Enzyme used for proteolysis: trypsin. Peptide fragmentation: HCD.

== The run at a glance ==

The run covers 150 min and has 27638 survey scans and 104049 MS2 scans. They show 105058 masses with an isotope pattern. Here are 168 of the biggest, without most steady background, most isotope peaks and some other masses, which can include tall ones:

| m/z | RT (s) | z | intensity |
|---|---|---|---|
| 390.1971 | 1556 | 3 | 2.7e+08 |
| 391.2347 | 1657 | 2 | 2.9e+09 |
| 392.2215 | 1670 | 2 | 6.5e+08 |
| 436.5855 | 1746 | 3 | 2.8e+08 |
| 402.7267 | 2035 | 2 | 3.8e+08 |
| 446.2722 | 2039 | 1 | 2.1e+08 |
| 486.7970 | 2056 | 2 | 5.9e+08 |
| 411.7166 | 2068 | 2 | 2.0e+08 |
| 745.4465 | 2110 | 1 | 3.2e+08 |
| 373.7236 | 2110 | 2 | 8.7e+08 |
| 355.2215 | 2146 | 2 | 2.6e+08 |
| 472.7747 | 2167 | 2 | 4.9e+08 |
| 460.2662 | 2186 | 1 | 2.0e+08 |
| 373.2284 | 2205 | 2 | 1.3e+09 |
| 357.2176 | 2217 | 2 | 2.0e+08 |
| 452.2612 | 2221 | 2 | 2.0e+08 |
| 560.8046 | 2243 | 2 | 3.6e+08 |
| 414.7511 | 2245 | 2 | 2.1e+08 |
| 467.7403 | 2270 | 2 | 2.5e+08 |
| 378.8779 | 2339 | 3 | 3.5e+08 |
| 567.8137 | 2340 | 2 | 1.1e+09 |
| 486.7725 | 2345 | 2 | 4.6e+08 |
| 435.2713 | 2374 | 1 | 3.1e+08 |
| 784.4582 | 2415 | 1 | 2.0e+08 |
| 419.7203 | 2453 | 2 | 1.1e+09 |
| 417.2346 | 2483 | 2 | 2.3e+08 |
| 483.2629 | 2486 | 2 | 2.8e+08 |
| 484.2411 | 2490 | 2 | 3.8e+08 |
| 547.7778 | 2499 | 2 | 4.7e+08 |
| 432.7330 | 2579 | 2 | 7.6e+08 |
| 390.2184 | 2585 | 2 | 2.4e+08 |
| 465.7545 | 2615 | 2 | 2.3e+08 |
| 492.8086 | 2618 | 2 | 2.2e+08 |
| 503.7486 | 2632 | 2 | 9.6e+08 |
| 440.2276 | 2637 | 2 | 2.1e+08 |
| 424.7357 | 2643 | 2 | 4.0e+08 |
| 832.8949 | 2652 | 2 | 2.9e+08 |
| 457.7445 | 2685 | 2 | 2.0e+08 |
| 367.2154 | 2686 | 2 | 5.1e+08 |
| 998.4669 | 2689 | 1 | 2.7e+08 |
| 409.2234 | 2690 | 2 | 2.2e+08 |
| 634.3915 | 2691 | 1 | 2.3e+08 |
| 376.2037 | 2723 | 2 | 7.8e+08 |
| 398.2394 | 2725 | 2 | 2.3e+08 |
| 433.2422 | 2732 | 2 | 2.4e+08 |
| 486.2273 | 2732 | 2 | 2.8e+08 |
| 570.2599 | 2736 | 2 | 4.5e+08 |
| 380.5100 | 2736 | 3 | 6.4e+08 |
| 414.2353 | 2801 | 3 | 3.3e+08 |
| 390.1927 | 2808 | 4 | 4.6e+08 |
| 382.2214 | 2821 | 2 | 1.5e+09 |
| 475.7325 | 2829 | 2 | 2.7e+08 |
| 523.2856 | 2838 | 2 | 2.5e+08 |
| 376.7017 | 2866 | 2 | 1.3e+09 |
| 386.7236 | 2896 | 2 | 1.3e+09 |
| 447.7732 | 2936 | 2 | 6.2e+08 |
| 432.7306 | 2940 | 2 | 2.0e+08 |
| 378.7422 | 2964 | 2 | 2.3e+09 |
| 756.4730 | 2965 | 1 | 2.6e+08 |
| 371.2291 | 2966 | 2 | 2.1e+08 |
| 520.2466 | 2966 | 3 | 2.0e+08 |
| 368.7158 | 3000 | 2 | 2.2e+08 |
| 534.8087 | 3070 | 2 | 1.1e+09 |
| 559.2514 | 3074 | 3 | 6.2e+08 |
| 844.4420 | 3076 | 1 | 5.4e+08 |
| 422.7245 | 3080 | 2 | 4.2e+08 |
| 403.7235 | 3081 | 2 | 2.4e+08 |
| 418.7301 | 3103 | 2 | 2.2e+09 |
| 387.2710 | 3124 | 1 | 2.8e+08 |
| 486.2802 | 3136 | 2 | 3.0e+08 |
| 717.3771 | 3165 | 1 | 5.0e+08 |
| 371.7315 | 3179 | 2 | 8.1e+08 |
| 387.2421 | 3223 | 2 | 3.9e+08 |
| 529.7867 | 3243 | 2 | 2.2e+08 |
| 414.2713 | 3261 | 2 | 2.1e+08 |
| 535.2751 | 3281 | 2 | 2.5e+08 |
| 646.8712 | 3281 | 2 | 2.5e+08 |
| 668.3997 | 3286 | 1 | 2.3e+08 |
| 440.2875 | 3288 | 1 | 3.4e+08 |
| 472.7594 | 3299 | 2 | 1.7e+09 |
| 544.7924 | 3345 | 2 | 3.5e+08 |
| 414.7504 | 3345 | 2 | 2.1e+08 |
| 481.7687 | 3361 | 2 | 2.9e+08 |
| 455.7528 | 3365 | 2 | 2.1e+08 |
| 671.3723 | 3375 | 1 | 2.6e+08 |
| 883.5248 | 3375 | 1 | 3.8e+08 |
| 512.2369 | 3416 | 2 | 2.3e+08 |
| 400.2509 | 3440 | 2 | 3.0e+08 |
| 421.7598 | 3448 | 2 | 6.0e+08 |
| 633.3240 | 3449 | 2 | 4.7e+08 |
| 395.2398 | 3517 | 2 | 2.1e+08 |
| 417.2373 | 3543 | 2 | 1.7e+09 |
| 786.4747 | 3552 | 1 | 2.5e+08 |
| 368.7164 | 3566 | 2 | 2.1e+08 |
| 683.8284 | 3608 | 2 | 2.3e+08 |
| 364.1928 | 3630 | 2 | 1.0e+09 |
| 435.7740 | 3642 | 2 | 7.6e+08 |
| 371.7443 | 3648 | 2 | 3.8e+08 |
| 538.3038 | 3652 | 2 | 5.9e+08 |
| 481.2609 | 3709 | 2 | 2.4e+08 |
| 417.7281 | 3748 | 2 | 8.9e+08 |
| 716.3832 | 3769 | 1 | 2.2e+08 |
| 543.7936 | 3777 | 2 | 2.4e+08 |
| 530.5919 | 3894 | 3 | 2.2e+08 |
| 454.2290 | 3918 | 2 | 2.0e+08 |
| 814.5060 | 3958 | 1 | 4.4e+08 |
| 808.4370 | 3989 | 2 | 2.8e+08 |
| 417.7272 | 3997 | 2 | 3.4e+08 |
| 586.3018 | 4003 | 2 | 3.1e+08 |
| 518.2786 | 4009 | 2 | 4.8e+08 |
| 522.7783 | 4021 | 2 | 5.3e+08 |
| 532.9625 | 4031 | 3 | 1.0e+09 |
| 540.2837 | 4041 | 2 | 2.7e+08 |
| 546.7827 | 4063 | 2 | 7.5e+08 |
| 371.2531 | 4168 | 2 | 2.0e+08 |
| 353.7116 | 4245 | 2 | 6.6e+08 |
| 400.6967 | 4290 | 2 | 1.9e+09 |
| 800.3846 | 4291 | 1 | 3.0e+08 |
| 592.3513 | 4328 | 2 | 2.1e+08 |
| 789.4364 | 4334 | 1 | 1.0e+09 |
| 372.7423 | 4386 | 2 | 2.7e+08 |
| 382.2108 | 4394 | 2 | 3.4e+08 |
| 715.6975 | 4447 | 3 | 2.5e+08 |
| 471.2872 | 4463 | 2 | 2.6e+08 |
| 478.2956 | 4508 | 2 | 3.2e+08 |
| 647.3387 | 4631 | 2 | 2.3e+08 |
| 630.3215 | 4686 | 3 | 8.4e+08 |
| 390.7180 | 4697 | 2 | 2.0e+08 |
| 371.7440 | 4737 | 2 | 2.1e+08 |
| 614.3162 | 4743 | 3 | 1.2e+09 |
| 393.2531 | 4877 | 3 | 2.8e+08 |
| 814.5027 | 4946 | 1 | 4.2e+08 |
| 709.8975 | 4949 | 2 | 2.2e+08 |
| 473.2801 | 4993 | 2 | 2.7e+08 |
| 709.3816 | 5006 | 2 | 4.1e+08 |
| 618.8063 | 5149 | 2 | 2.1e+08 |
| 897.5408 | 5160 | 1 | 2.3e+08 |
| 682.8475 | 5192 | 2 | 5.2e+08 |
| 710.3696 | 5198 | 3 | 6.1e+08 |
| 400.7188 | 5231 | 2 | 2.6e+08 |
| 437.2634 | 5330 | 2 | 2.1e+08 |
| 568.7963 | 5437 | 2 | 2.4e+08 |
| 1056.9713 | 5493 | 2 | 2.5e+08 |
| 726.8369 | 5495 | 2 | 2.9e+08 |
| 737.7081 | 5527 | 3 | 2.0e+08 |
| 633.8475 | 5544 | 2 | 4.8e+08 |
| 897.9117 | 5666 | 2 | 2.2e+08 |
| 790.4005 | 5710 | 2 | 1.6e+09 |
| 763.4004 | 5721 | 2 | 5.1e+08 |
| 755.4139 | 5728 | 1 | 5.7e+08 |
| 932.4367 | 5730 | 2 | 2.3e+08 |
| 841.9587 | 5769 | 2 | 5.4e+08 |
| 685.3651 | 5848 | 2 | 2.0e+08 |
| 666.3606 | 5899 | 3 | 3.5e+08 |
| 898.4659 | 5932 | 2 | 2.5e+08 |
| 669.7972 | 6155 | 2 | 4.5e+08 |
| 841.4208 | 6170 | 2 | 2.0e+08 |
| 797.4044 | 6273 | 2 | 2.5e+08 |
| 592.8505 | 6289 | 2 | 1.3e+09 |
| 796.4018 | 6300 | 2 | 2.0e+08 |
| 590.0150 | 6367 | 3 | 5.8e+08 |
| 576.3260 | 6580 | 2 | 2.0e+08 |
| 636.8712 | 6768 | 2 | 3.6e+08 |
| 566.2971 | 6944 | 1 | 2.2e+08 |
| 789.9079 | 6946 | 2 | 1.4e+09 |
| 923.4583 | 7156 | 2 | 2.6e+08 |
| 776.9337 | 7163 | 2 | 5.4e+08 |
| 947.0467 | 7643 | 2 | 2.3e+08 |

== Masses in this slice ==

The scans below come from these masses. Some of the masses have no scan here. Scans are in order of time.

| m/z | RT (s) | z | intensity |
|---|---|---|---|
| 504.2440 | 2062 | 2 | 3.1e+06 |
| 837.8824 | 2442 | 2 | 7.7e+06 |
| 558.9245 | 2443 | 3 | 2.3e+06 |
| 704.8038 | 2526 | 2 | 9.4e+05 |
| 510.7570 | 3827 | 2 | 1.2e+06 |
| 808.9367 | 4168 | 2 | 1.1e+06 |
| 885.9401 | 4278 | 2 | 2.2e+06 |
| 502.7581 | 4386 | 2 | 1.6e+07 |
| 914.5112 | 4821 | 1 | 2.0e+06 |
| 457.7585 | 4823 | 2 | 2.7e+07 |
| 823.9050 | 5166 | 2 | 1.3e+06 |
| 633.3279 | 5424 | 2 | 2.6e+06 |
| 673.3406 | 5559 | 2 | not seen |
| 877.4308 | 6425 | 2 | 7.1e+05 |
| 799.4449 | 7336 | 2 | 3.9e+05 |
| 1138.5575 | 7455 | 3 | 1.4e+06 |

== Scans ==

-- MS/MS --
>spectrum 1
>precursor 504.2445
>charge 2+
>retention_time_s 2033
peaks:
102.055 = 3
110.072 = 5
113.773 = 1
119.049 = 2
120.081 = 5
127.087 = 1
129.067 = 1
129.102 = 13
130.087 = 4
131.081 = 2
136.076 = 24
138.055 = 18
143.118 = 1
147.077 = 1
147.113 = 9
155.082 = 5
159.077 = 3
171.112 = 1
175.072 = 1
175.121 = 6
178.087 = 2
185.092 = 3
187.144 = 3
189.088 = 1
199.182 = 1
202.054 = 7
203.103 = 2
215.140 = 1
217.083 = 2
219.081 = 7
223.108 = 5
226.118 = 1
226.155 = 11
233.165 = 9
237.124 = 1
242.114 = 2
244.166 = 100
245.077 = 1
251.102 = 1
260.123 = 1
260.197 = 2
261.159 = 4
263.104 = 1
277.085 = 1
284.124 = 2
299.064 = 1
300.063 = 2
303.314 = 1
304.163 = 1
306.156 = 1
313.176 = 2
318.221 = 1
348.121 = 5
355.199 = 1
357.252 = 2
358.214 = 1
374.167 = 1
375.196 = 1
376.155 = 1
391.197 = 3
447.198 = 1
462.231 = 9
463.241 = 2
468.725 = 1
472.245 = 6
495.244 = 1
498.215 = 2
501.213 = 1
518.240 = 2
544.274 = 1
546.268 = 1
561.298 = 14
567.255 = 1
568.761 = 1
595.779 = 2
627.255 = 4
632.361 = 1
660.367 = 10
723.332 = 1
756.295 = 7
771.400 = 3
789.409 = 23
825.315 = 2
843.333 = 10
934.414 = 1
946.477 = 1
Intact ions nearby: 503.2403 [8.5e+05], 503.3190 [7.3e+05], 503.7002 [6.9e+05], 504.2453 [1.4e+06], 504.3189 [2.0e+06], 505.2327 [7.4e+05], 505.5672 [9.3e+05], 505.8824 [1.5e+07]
Candidates:
1) AM(ox)EVVASER	confident
Annotated peaks:
175.121 → y1
304.163 → y2
391.197 → y3
462.231 → y4
561.298 → y5
660.367 → y6
789.409 → y7
468.725 → y8++
219.081 → b2
348.121 → b3
447.198 → b4
546.268 → b5
374.167 → y3-NH3
223.108 → y4-NH3++
544.274 → y5-NH3
771.400 → y7-H2O
155.082 → b2-CH4SO
284.124 → b3-CH4SO
472.245 → parent-CH4SO++
495.244 → parent-H2O++
376.155 → int(M(ox)EV)
102.055 → imm E
Probable co-eluting peptide: YSEEC(cam)YR, charge 2, m/z 503.70; its peaks: b2 251.102, y3 498.215, y4 627.255, y5 756.295, y6 843.333

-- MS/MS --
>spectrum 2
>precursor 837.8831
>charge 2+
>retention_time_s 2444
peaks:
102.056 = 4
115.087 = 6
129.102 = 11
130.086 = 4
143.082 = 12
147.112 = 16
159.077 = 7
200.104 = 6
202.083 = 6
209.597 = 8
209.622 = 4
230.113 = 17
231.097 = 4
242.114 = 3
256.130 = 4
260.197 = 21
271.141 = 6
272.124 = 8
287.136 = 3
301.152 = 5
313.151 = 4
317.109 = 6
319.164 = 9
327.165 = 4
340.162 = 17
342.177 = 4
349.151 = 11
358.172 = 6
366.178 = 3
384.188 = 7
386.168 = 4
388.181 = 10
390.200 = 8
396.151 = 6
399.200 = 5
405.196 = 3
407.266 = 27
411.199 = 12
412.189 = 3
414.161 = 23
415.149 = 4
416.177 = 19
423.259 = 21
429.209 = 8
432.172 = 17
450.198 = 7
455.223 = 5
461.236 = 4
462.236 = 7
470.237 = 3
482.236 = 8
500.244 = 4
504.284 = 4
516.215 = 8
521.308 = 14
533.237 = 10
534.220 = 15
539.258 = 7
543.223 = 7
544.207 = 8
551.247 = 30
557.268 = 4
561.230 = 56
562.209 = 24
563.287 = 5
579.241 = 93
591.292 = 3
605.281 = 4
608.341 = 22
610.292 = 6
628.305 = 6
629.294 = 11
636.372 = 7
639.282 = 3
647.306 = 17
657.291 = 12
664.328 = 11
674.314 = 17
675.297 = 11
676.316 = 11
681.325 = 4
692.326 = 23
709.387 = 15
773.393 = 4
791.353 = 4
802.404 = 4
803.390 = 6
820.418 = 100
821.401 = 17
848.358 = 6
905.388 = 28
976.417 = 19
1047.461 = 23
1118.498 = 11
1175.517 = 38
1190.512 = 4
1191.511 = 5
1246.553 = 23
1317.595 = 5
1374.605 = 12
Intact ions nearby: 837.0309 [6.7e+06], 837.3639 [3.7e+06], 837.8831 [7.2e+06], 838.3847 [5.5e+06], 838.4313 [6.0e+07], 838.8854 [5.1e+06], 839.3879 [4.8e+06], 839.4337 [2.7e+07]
Candidates:
1) SAAAGAAGAAAGGDAAEEEK	confident
Annotated peaks:
147.112 → y1
405.196 → y3
605.281 → y5
676.316 → y6
791.353 → y7
848.358 → y8
905.388 → y9
976.417 → y10
1047.461 → y11
1118.498 → y12
1175.517 → y13
1246.553 → y14
1317.595 → y15
1374.605 → y16
159.077 → b2
230.113 → b3
301.152 → b4
358.172 → b5
429.209 → b6
500.244 → b7
557.268 → b8
628.305 → b9
129.102 → y1-H2O
130.086 → y1-NH3
551.247 → y12-NH3++
340.162 → b5-H2O
411.199 → b6-H2O
482.236 → b7-H2O
539.258 → b8-H2O
610.292 → b9-H2O
681.325 → b10-H2O
200.104 → int(AAG)
271.141 → int(AAAG)
272.124 → int(AAE)
102.056 → imm E

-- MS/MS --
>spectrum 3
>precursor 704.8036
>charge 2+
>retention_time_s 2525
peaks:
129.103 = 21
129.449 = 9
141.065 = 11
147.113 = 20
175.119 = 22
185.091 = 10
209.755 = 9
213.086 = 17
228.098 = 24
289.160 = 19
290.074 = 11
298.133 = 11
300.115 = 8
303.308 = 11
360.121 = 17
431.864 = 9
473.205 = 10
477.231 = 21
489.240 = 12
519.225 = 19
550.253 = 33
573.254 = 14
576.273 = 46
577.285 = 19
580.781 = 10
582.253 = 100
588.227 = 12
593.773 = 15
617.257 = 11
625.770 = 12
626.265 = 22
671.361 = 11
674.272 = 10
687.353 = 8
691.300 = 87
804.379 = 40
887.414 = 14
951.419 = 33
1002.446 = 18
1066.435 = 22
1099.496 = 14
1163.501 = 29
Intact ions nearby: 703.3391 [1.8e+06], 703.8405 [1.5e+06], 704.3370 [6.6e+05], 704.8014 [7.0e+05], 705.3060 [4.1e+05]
Candidates:
1) GTSPDM(ox)IDSAENR	confident
Annotated peaks:
175.119 → y1
289.160 → y2
489.240 → y4
576.273 → y5
691.300 → y6
804.379 → y7
951.419 → y8
1066.435 → y9
1163.501 → y10
582.253 → y10++
625.770 → y11++
674.272 → y6-NH3
887.414 → y8-CH4SO
1002.446 → y9-CH4SO
1099.496 → y10-CH4SO
550.253 → y10-CH4SO++
573.254 → y10-H2O++
593.773 → y11-CH4SO++
617.257 → y11-NH3++
141.065 → b2-H2O
228.098 → b3-H2O
185.091 → int(SP)
213.086 → int(PD)
360.121 → int(PDM(ox))
473.205 → int(PDM(ox)I)

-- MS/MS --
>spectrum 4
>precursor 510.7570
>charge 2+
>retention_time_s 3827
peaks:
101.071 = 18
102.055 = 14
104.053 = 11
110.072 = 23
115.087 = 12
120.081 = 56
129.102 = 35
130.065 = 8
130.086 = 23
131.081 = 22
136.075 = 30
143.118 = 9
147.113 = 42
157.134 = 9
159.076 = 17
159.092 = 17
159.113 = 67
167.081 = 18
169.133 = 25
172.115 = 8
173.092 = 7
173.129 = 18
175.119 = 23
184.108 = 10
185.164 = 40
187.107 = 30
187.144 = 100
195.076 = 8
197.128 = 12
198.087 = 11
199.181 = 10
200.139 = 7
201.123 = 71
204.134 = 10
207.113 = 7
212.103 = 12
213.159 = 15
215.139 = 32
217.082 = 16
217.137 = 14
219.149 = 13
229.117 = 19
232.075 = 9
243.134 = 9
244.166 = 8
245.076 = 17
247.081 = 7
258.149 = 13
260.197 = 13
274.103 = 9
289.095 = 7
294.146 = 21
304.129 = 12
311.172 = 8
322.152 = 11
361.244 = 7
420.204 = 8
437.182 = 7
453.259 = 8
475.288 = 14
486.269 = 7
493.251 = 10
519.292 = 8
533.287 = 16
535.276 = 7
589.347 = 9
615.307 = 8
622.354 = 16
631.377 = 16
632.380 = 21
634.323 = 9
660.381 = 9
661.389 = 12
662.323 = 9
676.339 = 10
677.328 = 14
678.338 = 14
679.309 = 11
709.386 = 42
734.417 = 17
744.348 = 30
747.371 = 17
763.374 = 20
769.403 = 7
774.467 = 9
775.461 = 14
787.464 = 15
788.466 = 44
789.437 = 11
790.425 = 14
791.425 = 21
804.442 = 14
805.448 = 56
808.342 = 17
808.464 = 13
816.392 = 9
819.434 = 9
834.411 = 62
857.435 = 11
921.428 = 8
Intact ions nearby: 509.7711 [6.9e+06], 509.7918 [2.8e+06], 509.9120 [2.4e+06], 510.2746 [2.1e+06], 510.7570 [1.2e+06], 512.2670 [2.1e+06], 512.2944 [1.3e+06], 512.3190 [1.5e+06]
Candidates:
1) VLEELDM(ox)R	probable
Annotated peaks:
175.119 → y1
322.152 → y2
437.182 → y3
679.309 → y5
808.342 → y6
921.428 → y7
213.159 → b2
486.269 → y4-CH4SO
615.307 → y5-CH4SO
744.348 → y6-CH4SO
857.435 → y7-CH4SO
185.164 → a2
102.055 → imm E
104.053 → imm M

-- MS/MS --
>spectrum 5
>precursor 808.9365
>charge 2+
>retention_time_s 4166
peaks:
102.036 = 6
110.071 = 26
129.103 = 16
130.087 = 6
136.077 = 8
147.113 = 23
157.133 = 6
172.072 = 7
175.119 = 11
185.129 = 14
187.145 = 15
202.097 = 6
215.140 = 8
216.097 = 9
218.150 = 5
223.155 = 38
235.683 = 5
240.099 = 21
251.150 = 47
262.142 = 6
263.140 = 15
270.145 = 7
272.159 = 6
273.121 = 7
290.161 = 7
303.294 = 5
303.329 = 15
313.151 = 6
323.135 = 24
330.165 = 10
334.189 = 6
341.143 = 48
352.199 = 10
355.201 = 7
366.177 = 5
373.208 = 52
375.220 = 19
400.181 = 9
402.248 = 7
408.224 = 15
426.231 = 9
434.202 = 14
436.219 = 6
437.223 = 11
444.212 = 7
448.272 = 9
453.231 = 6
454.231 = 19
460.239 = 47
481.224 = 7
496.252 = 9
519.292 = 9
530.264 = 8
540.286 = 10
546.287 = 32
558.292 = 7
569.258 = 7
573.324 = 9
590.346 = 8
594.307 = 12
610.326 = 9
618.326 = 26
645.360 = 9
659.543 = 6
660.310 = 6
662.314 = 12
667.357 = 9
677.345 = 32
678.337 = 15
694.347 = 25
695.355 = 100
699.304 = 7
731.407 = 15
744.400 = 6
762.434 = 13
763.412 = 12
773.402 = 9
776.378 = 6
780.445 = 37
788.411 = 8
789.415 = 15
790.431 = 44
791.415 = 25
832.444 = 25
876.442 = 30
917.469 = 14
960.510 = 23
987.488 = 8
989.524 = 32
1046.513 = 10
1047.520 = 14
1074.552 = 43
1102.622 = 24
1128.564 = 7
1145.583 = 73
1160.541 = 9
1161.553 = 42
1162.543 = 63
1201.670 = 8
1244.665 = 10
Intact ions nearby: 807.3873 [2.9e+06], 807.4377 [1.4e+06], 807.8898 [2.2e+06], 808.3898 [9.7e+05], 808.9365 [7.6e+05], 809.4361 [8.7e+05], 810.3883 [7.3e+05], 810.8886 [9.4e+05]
Candidates:
1) LASTVANQTISENIR	confident
Annotated peaks:
175.119 → y1
402.248 → y3
618.326 → y5
731.407 → y6
832.444 → y7
960.510 → y8
1074.552 → y9
1145.583 → y10
1244.665 → y11
185.129 → b2
272.159 → b3
373.208 → b4
408.224 → y7-NH3++
1128.564 → y10-NH3
355.201 → b4-H2O
157.133 → a2
330.165 → int(ISE)
444.212 → int(ISEN)

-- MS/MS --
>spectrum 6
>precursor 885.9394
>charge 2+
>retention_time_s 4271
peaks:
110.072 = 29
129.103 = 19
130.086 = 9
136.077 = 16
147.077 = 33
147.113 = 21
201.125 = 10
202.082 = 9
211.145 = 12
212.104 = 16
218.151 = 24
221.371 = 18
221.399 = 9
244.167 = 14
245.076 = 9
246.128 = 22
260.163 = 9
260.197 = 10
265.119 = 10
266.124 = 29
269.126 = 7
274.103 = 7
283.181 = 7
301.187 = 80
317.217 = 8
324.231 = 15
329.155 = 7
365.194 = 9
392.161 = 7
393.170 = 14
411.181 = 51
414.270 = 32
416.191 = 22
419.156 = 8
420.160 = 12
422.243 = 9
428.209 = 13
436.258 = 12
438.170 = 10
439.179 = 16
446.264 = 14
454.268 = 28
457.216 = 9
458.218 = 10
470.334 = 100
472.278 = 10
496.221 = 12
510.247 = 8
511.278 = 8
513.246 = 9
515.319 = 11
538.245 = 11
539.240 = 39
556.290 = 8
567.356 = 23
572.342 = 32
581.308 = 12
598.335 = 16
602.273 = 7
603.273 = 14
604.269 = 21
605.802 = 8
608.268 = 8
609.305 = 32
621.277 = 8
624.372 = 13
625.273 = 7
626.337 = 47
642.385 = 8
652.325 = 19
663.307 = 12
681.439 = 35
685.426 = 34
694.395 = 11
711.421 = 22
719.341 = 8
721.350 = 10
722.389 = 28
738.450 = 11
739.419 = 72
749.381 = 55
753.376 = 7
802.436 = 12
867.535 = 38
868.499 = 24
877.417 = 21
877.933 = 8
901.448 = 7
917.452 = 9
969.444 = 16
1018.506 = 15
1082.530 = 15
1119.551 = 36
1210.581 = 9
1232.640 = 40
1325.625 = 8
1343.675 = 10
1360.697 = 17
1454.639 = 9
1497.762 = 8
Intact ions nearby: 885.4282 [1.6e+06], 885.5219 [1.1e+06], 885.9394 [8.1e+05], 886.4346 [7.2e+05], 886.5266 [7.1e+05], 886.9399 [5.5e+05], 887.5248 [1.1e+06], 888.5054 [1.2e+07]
Candidates:
1) C(cam)IHQLTTDLQDEVAK	confident
Annotated peaks:
147.113 → y1
218.151 → y2
317.217 → y3
446.264 → y4
802.436 → y7
917.452 → y8
1018.506 → y9
1119.551 → y10
1232.640 → y11
1360.697 → y12
1497.762 → y13
749.381 → y13++
411.181 → b3
539.240 → b4
652.325 → b5
753.376 → b6
969.444 → b8
1082.530 → b9
1210.581 → b10
605.802 → b10++
1325.625 → b11
663.307 → b11++
1454.639 → b12
129.103 → y1-H2O
130.086 → y1-NH3
201.125 → y2-NH3
1343.675 → y12-NH3
393.170 → b3-H2O
246.128 → a2
877.417 → parent-NH3++
110.072 → imm H

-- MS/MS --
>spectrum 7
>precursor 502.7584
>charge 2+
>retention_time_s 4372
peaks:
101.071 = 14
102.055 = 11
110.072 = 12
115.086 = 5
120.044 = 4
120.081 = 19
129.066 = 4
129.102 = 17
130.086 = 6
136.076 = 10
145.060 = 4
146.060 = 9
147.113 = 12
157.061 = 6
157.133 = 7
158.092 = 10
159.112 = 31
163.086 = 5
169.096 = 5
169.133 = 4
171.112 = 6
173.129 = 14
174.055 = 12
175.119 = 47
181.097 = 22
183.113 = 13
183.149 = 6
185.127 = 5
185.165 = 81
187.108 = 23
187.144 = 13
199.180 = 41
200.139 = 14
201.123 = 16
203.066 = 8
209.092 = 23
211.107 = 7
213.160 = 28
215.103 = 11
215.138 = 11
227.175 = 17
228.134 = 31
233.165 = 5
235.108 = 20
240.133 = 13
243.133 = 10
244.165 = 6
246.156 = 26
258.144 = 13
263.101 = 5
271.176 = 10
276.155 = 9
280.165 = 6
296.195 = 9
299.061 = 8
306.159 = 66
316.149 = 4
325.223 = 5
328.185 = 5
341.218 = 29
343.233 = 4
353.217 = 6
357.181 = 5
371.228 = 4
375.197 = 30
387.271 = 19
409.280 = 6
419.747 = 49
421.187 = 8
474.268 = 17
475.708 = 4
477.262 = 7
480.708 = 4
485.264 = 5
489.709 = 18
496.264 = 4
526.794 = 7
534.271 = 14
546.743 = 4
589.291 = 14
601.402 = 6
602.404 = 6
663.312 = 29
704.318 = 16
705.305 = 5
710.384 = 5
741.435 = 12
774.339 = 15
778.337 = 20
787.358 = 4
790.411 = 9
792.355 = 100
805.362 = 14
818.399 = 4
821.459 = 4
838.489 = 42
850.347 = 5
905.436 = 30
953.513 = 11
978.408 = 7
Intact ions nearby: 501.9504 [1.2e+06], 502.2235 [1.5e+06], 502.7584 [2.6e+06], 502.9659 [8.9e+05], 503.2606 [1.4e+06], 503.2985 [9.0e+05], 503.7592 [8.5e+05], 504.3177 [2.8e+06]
Relative to scan 4, the neutral mass is about 16.00 Da lighter. The peaks in common include that scan's b2 and y1. Moved by the same mass: scan 4's y2 to 306.159, y3 to 421.187, y5 to 663.312, y6 to 792.355, y7 to 905.436.
Candidates:
1) VLEELDMR	confident
Annotated peaks:
175.119 → y1
306.159 → y2
421.187 → y3
534.271 → y4
663.312 → y5
792.355 → y6
905.436 → y7
213.160 → b2
158.092 → y1-NH3
774.339 → y6-H2O
185.165 → a2
485.264 → int(LEEL)
102.055 → imm E

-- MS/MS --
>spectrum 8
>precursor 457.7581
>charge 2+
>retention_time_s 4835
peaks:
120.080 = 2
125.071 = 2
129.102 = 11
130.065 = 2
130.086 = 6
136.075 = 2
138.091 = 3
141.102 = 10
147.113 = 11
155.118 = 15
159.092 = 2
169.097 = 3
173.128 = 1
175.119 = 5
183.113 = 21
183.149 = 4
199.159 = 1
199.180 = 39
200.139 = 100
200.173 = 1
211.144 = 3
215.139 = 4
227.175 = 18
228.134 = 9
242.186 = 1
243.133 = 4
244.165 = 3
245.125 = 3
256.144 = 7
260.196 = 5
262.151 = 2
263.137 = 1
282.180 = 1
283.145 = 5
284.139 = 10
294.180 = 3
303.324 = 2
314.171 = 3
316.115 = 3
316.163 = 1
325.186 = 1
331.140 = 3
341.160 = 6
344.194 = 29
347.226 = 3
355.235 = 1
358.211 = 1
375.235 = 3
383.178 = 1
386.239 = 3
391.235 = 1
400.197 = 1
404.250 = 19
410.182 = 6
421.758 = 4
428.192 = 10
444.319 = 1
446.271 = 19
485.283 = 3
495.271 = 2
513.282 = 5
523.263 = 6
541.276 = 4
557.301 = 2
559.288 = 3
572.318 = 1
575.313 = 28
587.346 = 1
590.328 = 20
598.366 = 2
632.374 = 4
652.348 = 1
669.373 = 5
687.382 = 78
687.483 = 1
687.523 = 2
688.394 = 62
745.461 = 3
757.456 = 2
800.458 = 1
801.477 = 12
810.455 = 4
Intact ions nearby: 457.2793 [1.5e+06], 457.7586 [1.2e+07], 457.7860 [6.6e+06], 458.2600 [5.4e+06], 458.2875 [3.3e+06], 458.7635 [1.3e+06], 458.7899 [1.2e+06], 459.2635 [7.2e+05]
Candidates:
1) NLPWGSLK	confident
Annotated peaks:
147.113 → y1
260.196 → y2
347.226 → y3
404.250 → y4
590.328 → y5
687.382 → y6
344.194 → y6++
800.458 → y7
228.134 → b2
325.186 → b3
129.102 → y1-H2O
130.086 → y1-NH3
242.186 → y2-H2O
386.239 → y4-H2O
572.318 → y5-H2O
669.373 → y6-H2O
200.139 → a2
183.149 → int(LP-CO)
211.144 → int(LP)
256.144 → int(PW-CO)
284.139 → int(PW)
331.140 → int(WGS)
341.160 → int(PWG)
428.192 → int(PWGS)
541.276 → int(PWGSL)
159.092 → imm W

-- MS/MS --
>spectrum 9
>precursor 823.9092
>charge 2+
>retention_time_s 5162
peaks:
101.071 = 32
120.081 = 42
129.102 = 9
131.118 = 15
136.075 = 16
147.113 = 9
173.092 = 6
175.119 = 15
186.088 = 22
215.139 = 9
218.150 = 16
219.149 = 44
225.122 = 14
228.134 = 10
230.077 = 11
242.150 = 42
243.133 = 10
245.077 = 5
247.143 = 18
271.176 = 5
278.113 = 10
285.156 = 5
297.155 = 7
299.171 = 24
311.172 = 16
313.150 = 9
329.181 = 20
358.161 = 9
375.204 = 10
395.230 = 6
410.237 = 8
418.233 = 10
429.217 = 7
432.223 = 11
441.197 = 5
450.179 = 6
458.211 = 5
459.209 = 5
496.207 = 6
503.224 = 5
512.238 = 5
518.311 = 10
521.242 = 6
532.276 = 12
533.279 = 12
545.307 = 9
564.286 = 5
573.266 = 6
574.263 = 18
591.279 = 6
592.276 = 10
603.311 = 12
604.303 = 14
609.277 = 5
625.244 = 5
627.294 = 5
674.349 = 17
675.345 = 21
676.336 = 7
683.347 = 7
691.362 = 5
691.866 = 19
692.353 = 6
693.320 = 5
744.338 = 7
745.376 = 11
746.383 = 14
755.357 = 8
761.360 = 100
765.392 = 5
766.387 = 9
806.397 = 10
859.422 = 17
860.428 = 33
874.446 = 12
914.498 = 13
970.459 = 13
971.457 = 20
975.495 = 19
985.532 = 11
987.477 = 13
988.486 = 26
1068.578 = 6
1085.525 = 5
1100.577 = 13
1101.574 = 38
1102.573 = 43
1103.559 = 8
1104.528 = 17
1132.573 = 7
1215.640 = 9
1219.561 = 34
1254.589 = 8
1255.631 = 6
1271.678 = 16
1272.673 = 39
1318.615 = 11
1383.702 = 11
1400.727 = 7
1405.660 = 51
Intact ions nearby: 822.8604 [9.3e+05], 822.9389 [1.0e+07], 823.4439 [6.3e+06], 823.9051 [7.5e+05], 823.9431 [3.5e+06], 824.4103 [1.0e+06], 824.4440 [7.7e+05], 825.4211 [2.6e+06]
Candidates:
1) IQSVDETIPTLC(cam)DR	confident
Annotated peaks:
175.119 → y1
450.179 → y3
761.360 → y6
874.446 → y7
975.495 → y8
1104.528 → y9
1219.561 → y10
1405.660 → y12
242.150 → b2
329.181 → b3
744.338 → y6-NH3
429.217 → y7-NH3++
225.122 → b2-NH3
311.172 → b3-H2O
410.237 → b4-H2O
755.357 → b7-H2O
459.209 → int(DETI)
101.071 → imm Q

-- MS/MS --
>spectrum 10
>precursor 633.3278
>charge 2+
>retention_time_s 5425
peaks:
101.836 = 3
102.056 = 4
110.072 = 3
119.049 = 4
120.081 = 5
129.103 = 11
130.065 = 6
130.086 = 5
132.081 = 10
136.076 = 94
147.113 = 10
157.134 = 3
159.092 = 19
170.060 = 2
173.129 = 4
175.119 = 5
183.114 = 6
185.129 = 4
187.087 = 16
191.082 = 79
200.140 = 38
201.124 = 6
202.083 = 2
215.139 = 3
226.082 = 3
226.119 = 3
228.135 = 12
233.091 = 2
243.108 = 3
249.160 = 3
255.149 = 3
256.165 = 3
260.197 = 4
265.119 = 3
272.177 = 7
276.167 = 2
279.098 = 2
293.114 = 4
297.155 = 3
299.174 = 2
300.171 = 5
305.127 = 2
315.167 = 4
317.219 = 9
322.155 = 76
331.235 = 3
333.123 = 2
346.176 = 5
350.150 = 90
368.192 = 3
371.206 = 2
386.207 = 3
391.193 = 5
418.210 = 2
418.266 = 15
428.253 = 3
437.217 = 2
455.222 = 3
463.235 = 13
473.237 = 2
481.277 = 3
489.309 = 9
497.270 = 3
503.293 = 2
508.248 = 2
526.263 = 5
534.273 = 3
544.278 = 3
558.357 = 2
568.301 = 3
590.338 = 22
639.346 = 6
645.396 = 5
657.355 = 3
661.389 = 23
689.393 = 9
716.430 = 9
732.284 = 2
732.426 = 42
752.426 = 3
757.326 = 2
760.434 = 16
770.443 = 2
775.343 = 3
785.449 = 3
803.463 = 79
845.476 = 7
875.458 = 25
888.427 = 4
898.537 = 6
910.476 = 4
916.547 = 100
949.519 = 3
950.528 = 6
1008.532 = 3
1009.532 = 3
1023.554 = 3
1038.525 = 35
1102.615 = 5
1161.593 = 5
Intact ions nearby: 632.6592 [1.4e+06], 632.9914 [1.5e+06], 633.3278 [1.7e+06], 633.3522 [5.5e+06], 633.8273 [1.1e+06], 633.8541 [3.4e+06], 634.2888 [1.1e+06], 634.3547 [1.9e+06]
Candidates:
1) NLYDAVSNITR	confident
Annotated peaks:
175.119 → y1
276.167 → y2
503.293 → y4
689.393 → y6
760.434 → y7
875.458 → y8
1038.525 → y9
228.135 → b2
391.193 → b3
200.140 → a2
297.155 → int(SNI-H2O)
315.167 → int(SNI)
136.076 → imm Y

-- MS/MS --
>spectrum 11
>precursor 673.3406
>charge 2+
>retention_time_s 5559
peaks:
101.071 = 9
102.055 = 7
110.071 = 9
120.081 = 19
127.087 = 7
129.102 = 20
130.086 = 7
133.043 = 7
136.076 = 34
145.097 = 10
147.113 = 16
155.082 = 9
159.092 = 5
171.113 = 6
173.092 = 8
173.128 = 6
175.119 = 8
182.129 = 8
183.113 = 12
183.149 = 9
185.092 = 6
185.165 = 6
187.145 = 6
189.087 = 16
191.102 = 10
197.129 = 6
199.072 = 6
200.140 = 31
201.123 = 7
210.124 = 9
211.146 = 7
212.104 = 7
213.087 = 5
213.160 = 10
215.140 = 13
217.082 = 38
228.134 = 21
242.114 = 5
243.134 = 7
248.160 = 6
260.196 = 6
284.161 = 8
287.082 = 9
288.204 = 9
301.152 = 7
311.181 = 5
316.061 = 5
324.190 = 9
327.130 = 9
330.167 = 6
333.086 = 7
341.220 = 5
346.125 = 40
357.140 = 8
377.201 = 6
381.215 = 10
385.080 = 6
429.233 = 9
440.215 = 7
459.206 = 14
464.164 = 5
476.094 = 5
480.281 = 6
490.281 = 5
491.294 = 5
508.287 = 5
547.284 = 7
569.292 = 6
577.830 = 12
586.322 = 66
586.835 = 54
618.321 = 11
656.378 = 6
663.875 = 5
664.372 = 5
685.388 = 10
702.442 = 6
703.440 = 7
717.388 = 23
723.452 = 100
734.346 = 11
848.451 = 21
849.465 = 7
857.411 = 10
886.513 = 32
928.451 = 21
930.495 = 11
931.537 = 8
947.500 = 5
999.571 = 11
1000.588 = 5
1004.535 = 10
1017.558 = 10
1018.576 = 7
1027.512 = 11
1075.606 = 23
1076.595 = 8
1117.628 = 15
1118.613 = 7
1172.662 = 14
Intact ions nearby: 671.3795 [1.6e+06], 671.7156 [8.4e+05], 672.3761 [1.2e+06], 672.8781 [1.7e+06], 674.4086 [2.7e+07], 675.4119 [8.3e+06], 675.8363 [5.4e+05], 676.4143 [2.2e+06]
Candidates:
1) HLGSLFSDAVQTA	likely
Annotated peaks:
191.102 → y2
508.287 → b5
857.411 → b8
928.451 → b9
1027.512 → b10
173.092 → y2-H2O
301.152 → y3-H2O
490.281 → b5-H2O
569.292 → b11-H2O++
101.071 → imm Q
110.071 → imm H
120.081 → imm F

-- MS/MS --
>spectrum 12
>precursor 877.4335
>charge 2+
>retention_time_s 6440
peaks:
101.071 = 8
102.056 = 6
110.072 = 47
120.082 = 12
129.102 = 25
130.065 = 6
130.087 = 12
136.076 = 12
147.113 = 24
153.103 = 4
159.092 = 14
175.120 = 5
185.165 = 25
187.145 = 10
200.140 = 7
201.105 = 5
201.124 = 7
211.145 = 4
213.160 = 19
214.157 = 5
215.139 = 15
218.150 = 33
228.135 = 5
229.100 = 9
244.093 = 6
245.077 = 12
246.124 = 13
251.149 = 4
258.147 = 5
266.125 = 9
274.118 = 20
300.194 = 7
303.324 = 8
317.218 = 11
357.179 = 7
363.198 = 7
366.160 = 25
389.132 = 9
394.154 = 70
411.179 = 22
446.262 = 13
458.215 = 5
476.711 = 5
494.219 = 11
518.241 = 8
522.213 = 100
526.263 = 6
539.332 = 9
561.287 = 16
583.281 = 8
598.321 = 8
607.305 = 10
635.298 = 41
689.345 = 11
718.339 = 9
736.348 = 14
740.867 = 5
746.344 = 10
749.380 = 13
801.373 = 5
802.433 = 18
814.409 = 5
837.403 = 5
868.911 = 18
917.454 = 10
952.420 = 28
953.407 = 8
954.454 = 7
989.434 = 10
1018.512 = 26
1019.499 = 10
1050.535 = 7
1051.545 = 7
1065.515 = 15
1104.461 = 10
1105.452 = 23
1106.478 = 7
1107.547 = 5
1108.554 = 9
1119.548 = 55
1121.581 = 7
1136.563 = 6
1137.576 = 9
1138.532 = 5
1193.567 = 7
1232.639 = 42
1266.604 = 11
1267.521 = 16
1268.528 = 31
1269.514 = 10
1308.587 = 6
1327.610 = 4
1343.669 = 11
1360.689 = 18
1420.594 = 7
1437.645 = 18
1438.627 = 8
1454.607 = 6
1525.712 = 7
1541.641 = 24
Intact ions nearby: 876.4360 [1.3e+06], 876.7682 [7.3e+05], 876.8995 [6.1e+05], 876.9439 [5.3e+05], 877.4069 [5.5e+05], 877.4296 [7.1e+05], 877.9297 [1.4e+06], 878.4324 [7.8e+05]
Candidates:
1) C(cam)IHQ(-nh3)LTTDLQDEVAK	unlikely
Annotated peaks:
147.113 → y1
218.150 → y2
317.218 → y3
446.262 → y4
561.287 → y5
689.345 → y6
802.433 → y7
917.454 → y8
1018.512 → y9
1119.548 → y10
1232.639 → y11
1343.669 → y12
740.867 → y13++
274.118 → b2
411.179 → b3
522.213 → b4
635.298 → b5
736.348 → b6
837.403 → b7
952.420 → b8
476.711 → b8++
1065.515 → b9
1193.567 → b10
1308.587 → b11
1437.645 → b12
129.102 → y1-H2O
130.087 → y1-NH3
200.140 → y2-H2O
201.124 → y2-NH3
300.194 → y3-NH3
718.339 → b6-H2O
1420.594 → b12-NH3
246.124 → a2
494.219 → a4
607.305 → a5
868.911 → parent-NH3++
187.145 → int(LT-CO)
215.139 → int(LT)
244.093 → int(QD)
245.077 → int(DE)
251.149 → int(IH)
357.179 → int(DLQ)
101.071 → imm Q
102.056 → imm E
110.072 → imm H

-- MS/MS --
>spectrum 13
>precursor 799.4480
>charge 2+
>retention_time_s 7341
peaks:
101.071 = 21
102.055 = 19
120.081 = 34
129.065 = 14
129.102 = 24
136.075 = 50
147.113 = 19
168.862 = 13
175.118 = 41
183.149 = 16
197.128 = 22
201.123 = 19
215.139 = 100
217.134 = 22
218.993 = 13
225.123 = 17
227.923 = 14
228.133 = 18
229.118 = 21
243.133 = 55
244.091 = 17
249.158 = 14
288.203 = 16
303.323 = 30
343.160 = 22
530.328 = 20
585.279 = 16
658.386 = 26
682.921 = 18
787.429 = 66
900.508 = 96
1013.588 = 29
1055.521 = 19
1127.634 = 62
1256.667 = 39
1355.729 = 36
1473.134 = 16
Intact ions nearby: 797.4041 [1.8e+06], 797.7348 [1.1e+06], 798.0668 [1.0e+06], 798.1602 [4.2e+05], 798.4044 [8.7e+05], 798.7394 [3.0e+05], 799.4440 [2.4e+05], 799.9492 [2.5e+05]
Candidates:
1) EIVENLLEQEILR	confident
Annotated peaks:
175.118 → y1
288.203 → y2
530.328 → y4
658.386 → y5
787.429 → y6
900.508 → y7
1013.588 → y8
1127.634 → y9
1256.667 → y10
1355.729 → y11
243.133 → b2
585.279 → b5
225.123 → b2-H2O
102.055 → a1
215.139 → a2
201.123 → int(VE-CO)
228.133 → int(NL)
229.118 → int(VE)
244.091 → int(EN)
343.160 → int(VEN)
101.071 → imm Q

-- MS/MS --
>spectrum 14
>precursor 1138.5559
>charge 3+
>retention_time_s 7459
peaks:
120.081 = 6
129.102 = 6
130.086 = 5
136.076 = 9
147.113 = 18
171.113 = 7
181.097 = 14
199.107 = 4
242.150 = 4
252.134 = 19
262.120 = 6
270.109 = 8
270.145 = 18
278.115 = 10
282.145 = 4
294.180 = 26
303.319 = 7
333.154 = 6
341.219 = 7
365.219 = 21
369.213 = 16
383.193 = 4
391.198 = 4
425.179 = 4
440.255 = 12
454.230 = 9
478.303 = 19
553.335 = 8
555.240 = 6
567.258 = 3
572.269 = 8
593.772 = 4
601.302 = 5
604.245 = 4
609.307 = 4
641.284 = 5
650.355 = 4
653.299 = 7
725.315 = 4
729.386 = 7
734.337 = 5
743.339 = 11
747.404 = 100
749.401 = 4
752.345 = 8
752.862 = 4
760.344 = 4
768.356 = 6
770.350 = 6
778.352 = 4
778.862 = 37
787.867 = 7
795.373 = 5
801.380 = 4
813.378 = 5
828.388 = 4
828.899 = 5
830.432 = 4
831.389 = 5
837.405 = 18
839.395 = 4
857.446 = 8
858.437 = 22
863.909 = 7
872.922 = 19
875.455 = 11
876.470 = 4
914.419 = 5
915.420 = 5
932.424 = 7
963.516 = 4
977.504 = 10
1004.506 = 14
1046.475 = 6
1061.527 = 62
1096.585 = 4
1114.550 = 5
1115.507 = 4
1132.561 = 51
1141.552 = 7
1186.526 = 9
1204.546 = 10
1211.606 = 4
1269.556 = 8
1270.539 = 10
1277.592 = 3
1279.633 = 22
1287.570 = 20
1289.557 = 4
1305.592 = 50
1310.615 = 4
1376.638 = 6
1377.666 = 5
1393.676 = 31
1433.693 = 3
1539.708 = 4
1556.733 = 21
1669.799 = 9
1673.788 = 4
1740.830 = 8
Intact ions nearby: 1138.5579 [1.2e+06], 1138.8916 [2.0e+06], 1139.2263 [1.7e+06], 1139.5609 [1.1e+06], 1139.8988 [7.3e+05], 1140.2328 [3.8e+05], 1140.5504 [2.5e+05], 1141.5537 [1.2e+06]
Candidates:
1) TGLGNESTATNSATPTAVALYNFAGEQPGDLAFK	confident
Annotated peaks:
147.113 → y1
294.180 → y2
365.219 → y3
478.303 → y4
650.355 → y6
747.404 → y7
875.455 → y8
1004.506 → y9
1061.527 → y10
1132.561 → y11
1279.633 → y12
1393.676 → y13
1556.733 → y14
778.862 → y14++
1669.799 → y15
572.269 → b6
760.344 → b8
831.389 → b9
932.424 → b10
1046.475 → b11
1204.546 → b13
1305.592 → b14
1673.788 → b18
129.102 → y1-H2O
130.086 → y1-NH3
729.386 → y7-H2O
857.446 → y8-H2O
858.437 → y8-NH3
1114.550 → y11-H2O
1376.638 → y13-NH3
1539.708 → y14-NH3
770.350 → y14-NH3++
555.240 → b6-NH3
641.284 → b7-H2O
813.378 → b9-H2O
914.419 → b10-H2O
1115.507 → b12-H2O
1186.526 → b13-H2O
1287.570 → b14-H2O
1277.592 → a14
171.113 → int(GL)
181.097 → int(TP-H2O)
199.107 → int(TP)
242.150 → int(AVA)
252.134 → int(ATP-H2O)
262.120 → int(NF)
270.109 → int(PGD)
270.145 → int(ATP)
278.115 → int(YN)
333.154 → int(NFA)
369.213 → int(PTAV)
383.193 → int(PGDL)
391.198 → int(LYN)
425.179 → int(YNF)
454.230 → int(PGDLA)
553.335 → int(PTAVAL)
601.302 → int(PGDLAF)
120.081 → imm F
136.076 → imm Y
915.420 → b10-H2O M+1

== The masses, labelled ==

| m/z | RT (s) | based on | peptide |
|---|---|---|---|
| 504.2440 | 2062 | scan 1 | AM(ox)EVVASER |
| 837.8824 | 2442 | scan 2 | SAAAGAAGAAAGGDAAEEEK |
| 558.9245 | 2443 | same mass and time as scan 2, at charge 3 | SAAAGAAGAAAGGDAAEEEK |
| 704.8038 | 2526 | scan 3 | GTSPDM(ox)IDSAENR |
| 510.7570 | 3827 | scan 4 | VLEELDM(ox)R |
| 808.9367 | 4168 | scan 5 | LASTVANQTISENIR |
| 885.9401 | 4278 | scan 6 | C(cam)IHQLTTDLQDEVAK |
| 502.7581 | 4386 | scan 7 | VLEELDMR |
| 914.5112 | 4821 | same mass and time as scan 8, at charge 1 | NLPWGSLK |
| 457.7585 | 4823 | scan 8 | NLPWGSLK |
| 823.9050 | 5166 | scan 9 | IQSVDETIPTLC(cam)DR |
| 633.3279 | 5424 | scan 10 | NLYDAVSNITR |
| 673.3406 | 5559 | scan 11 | HLGSLFSDAVQTA (uncertain) |
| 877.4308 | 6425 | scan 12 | C(cam)IHQ(-nh3)LTTDLQDEVAK (only a guess) |
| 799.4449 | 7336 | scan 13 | EIVENLLEQEILR |
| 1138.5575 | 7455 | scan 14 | TGLGNESTATNSATPTAVALYNFAGEQPGDLAFK |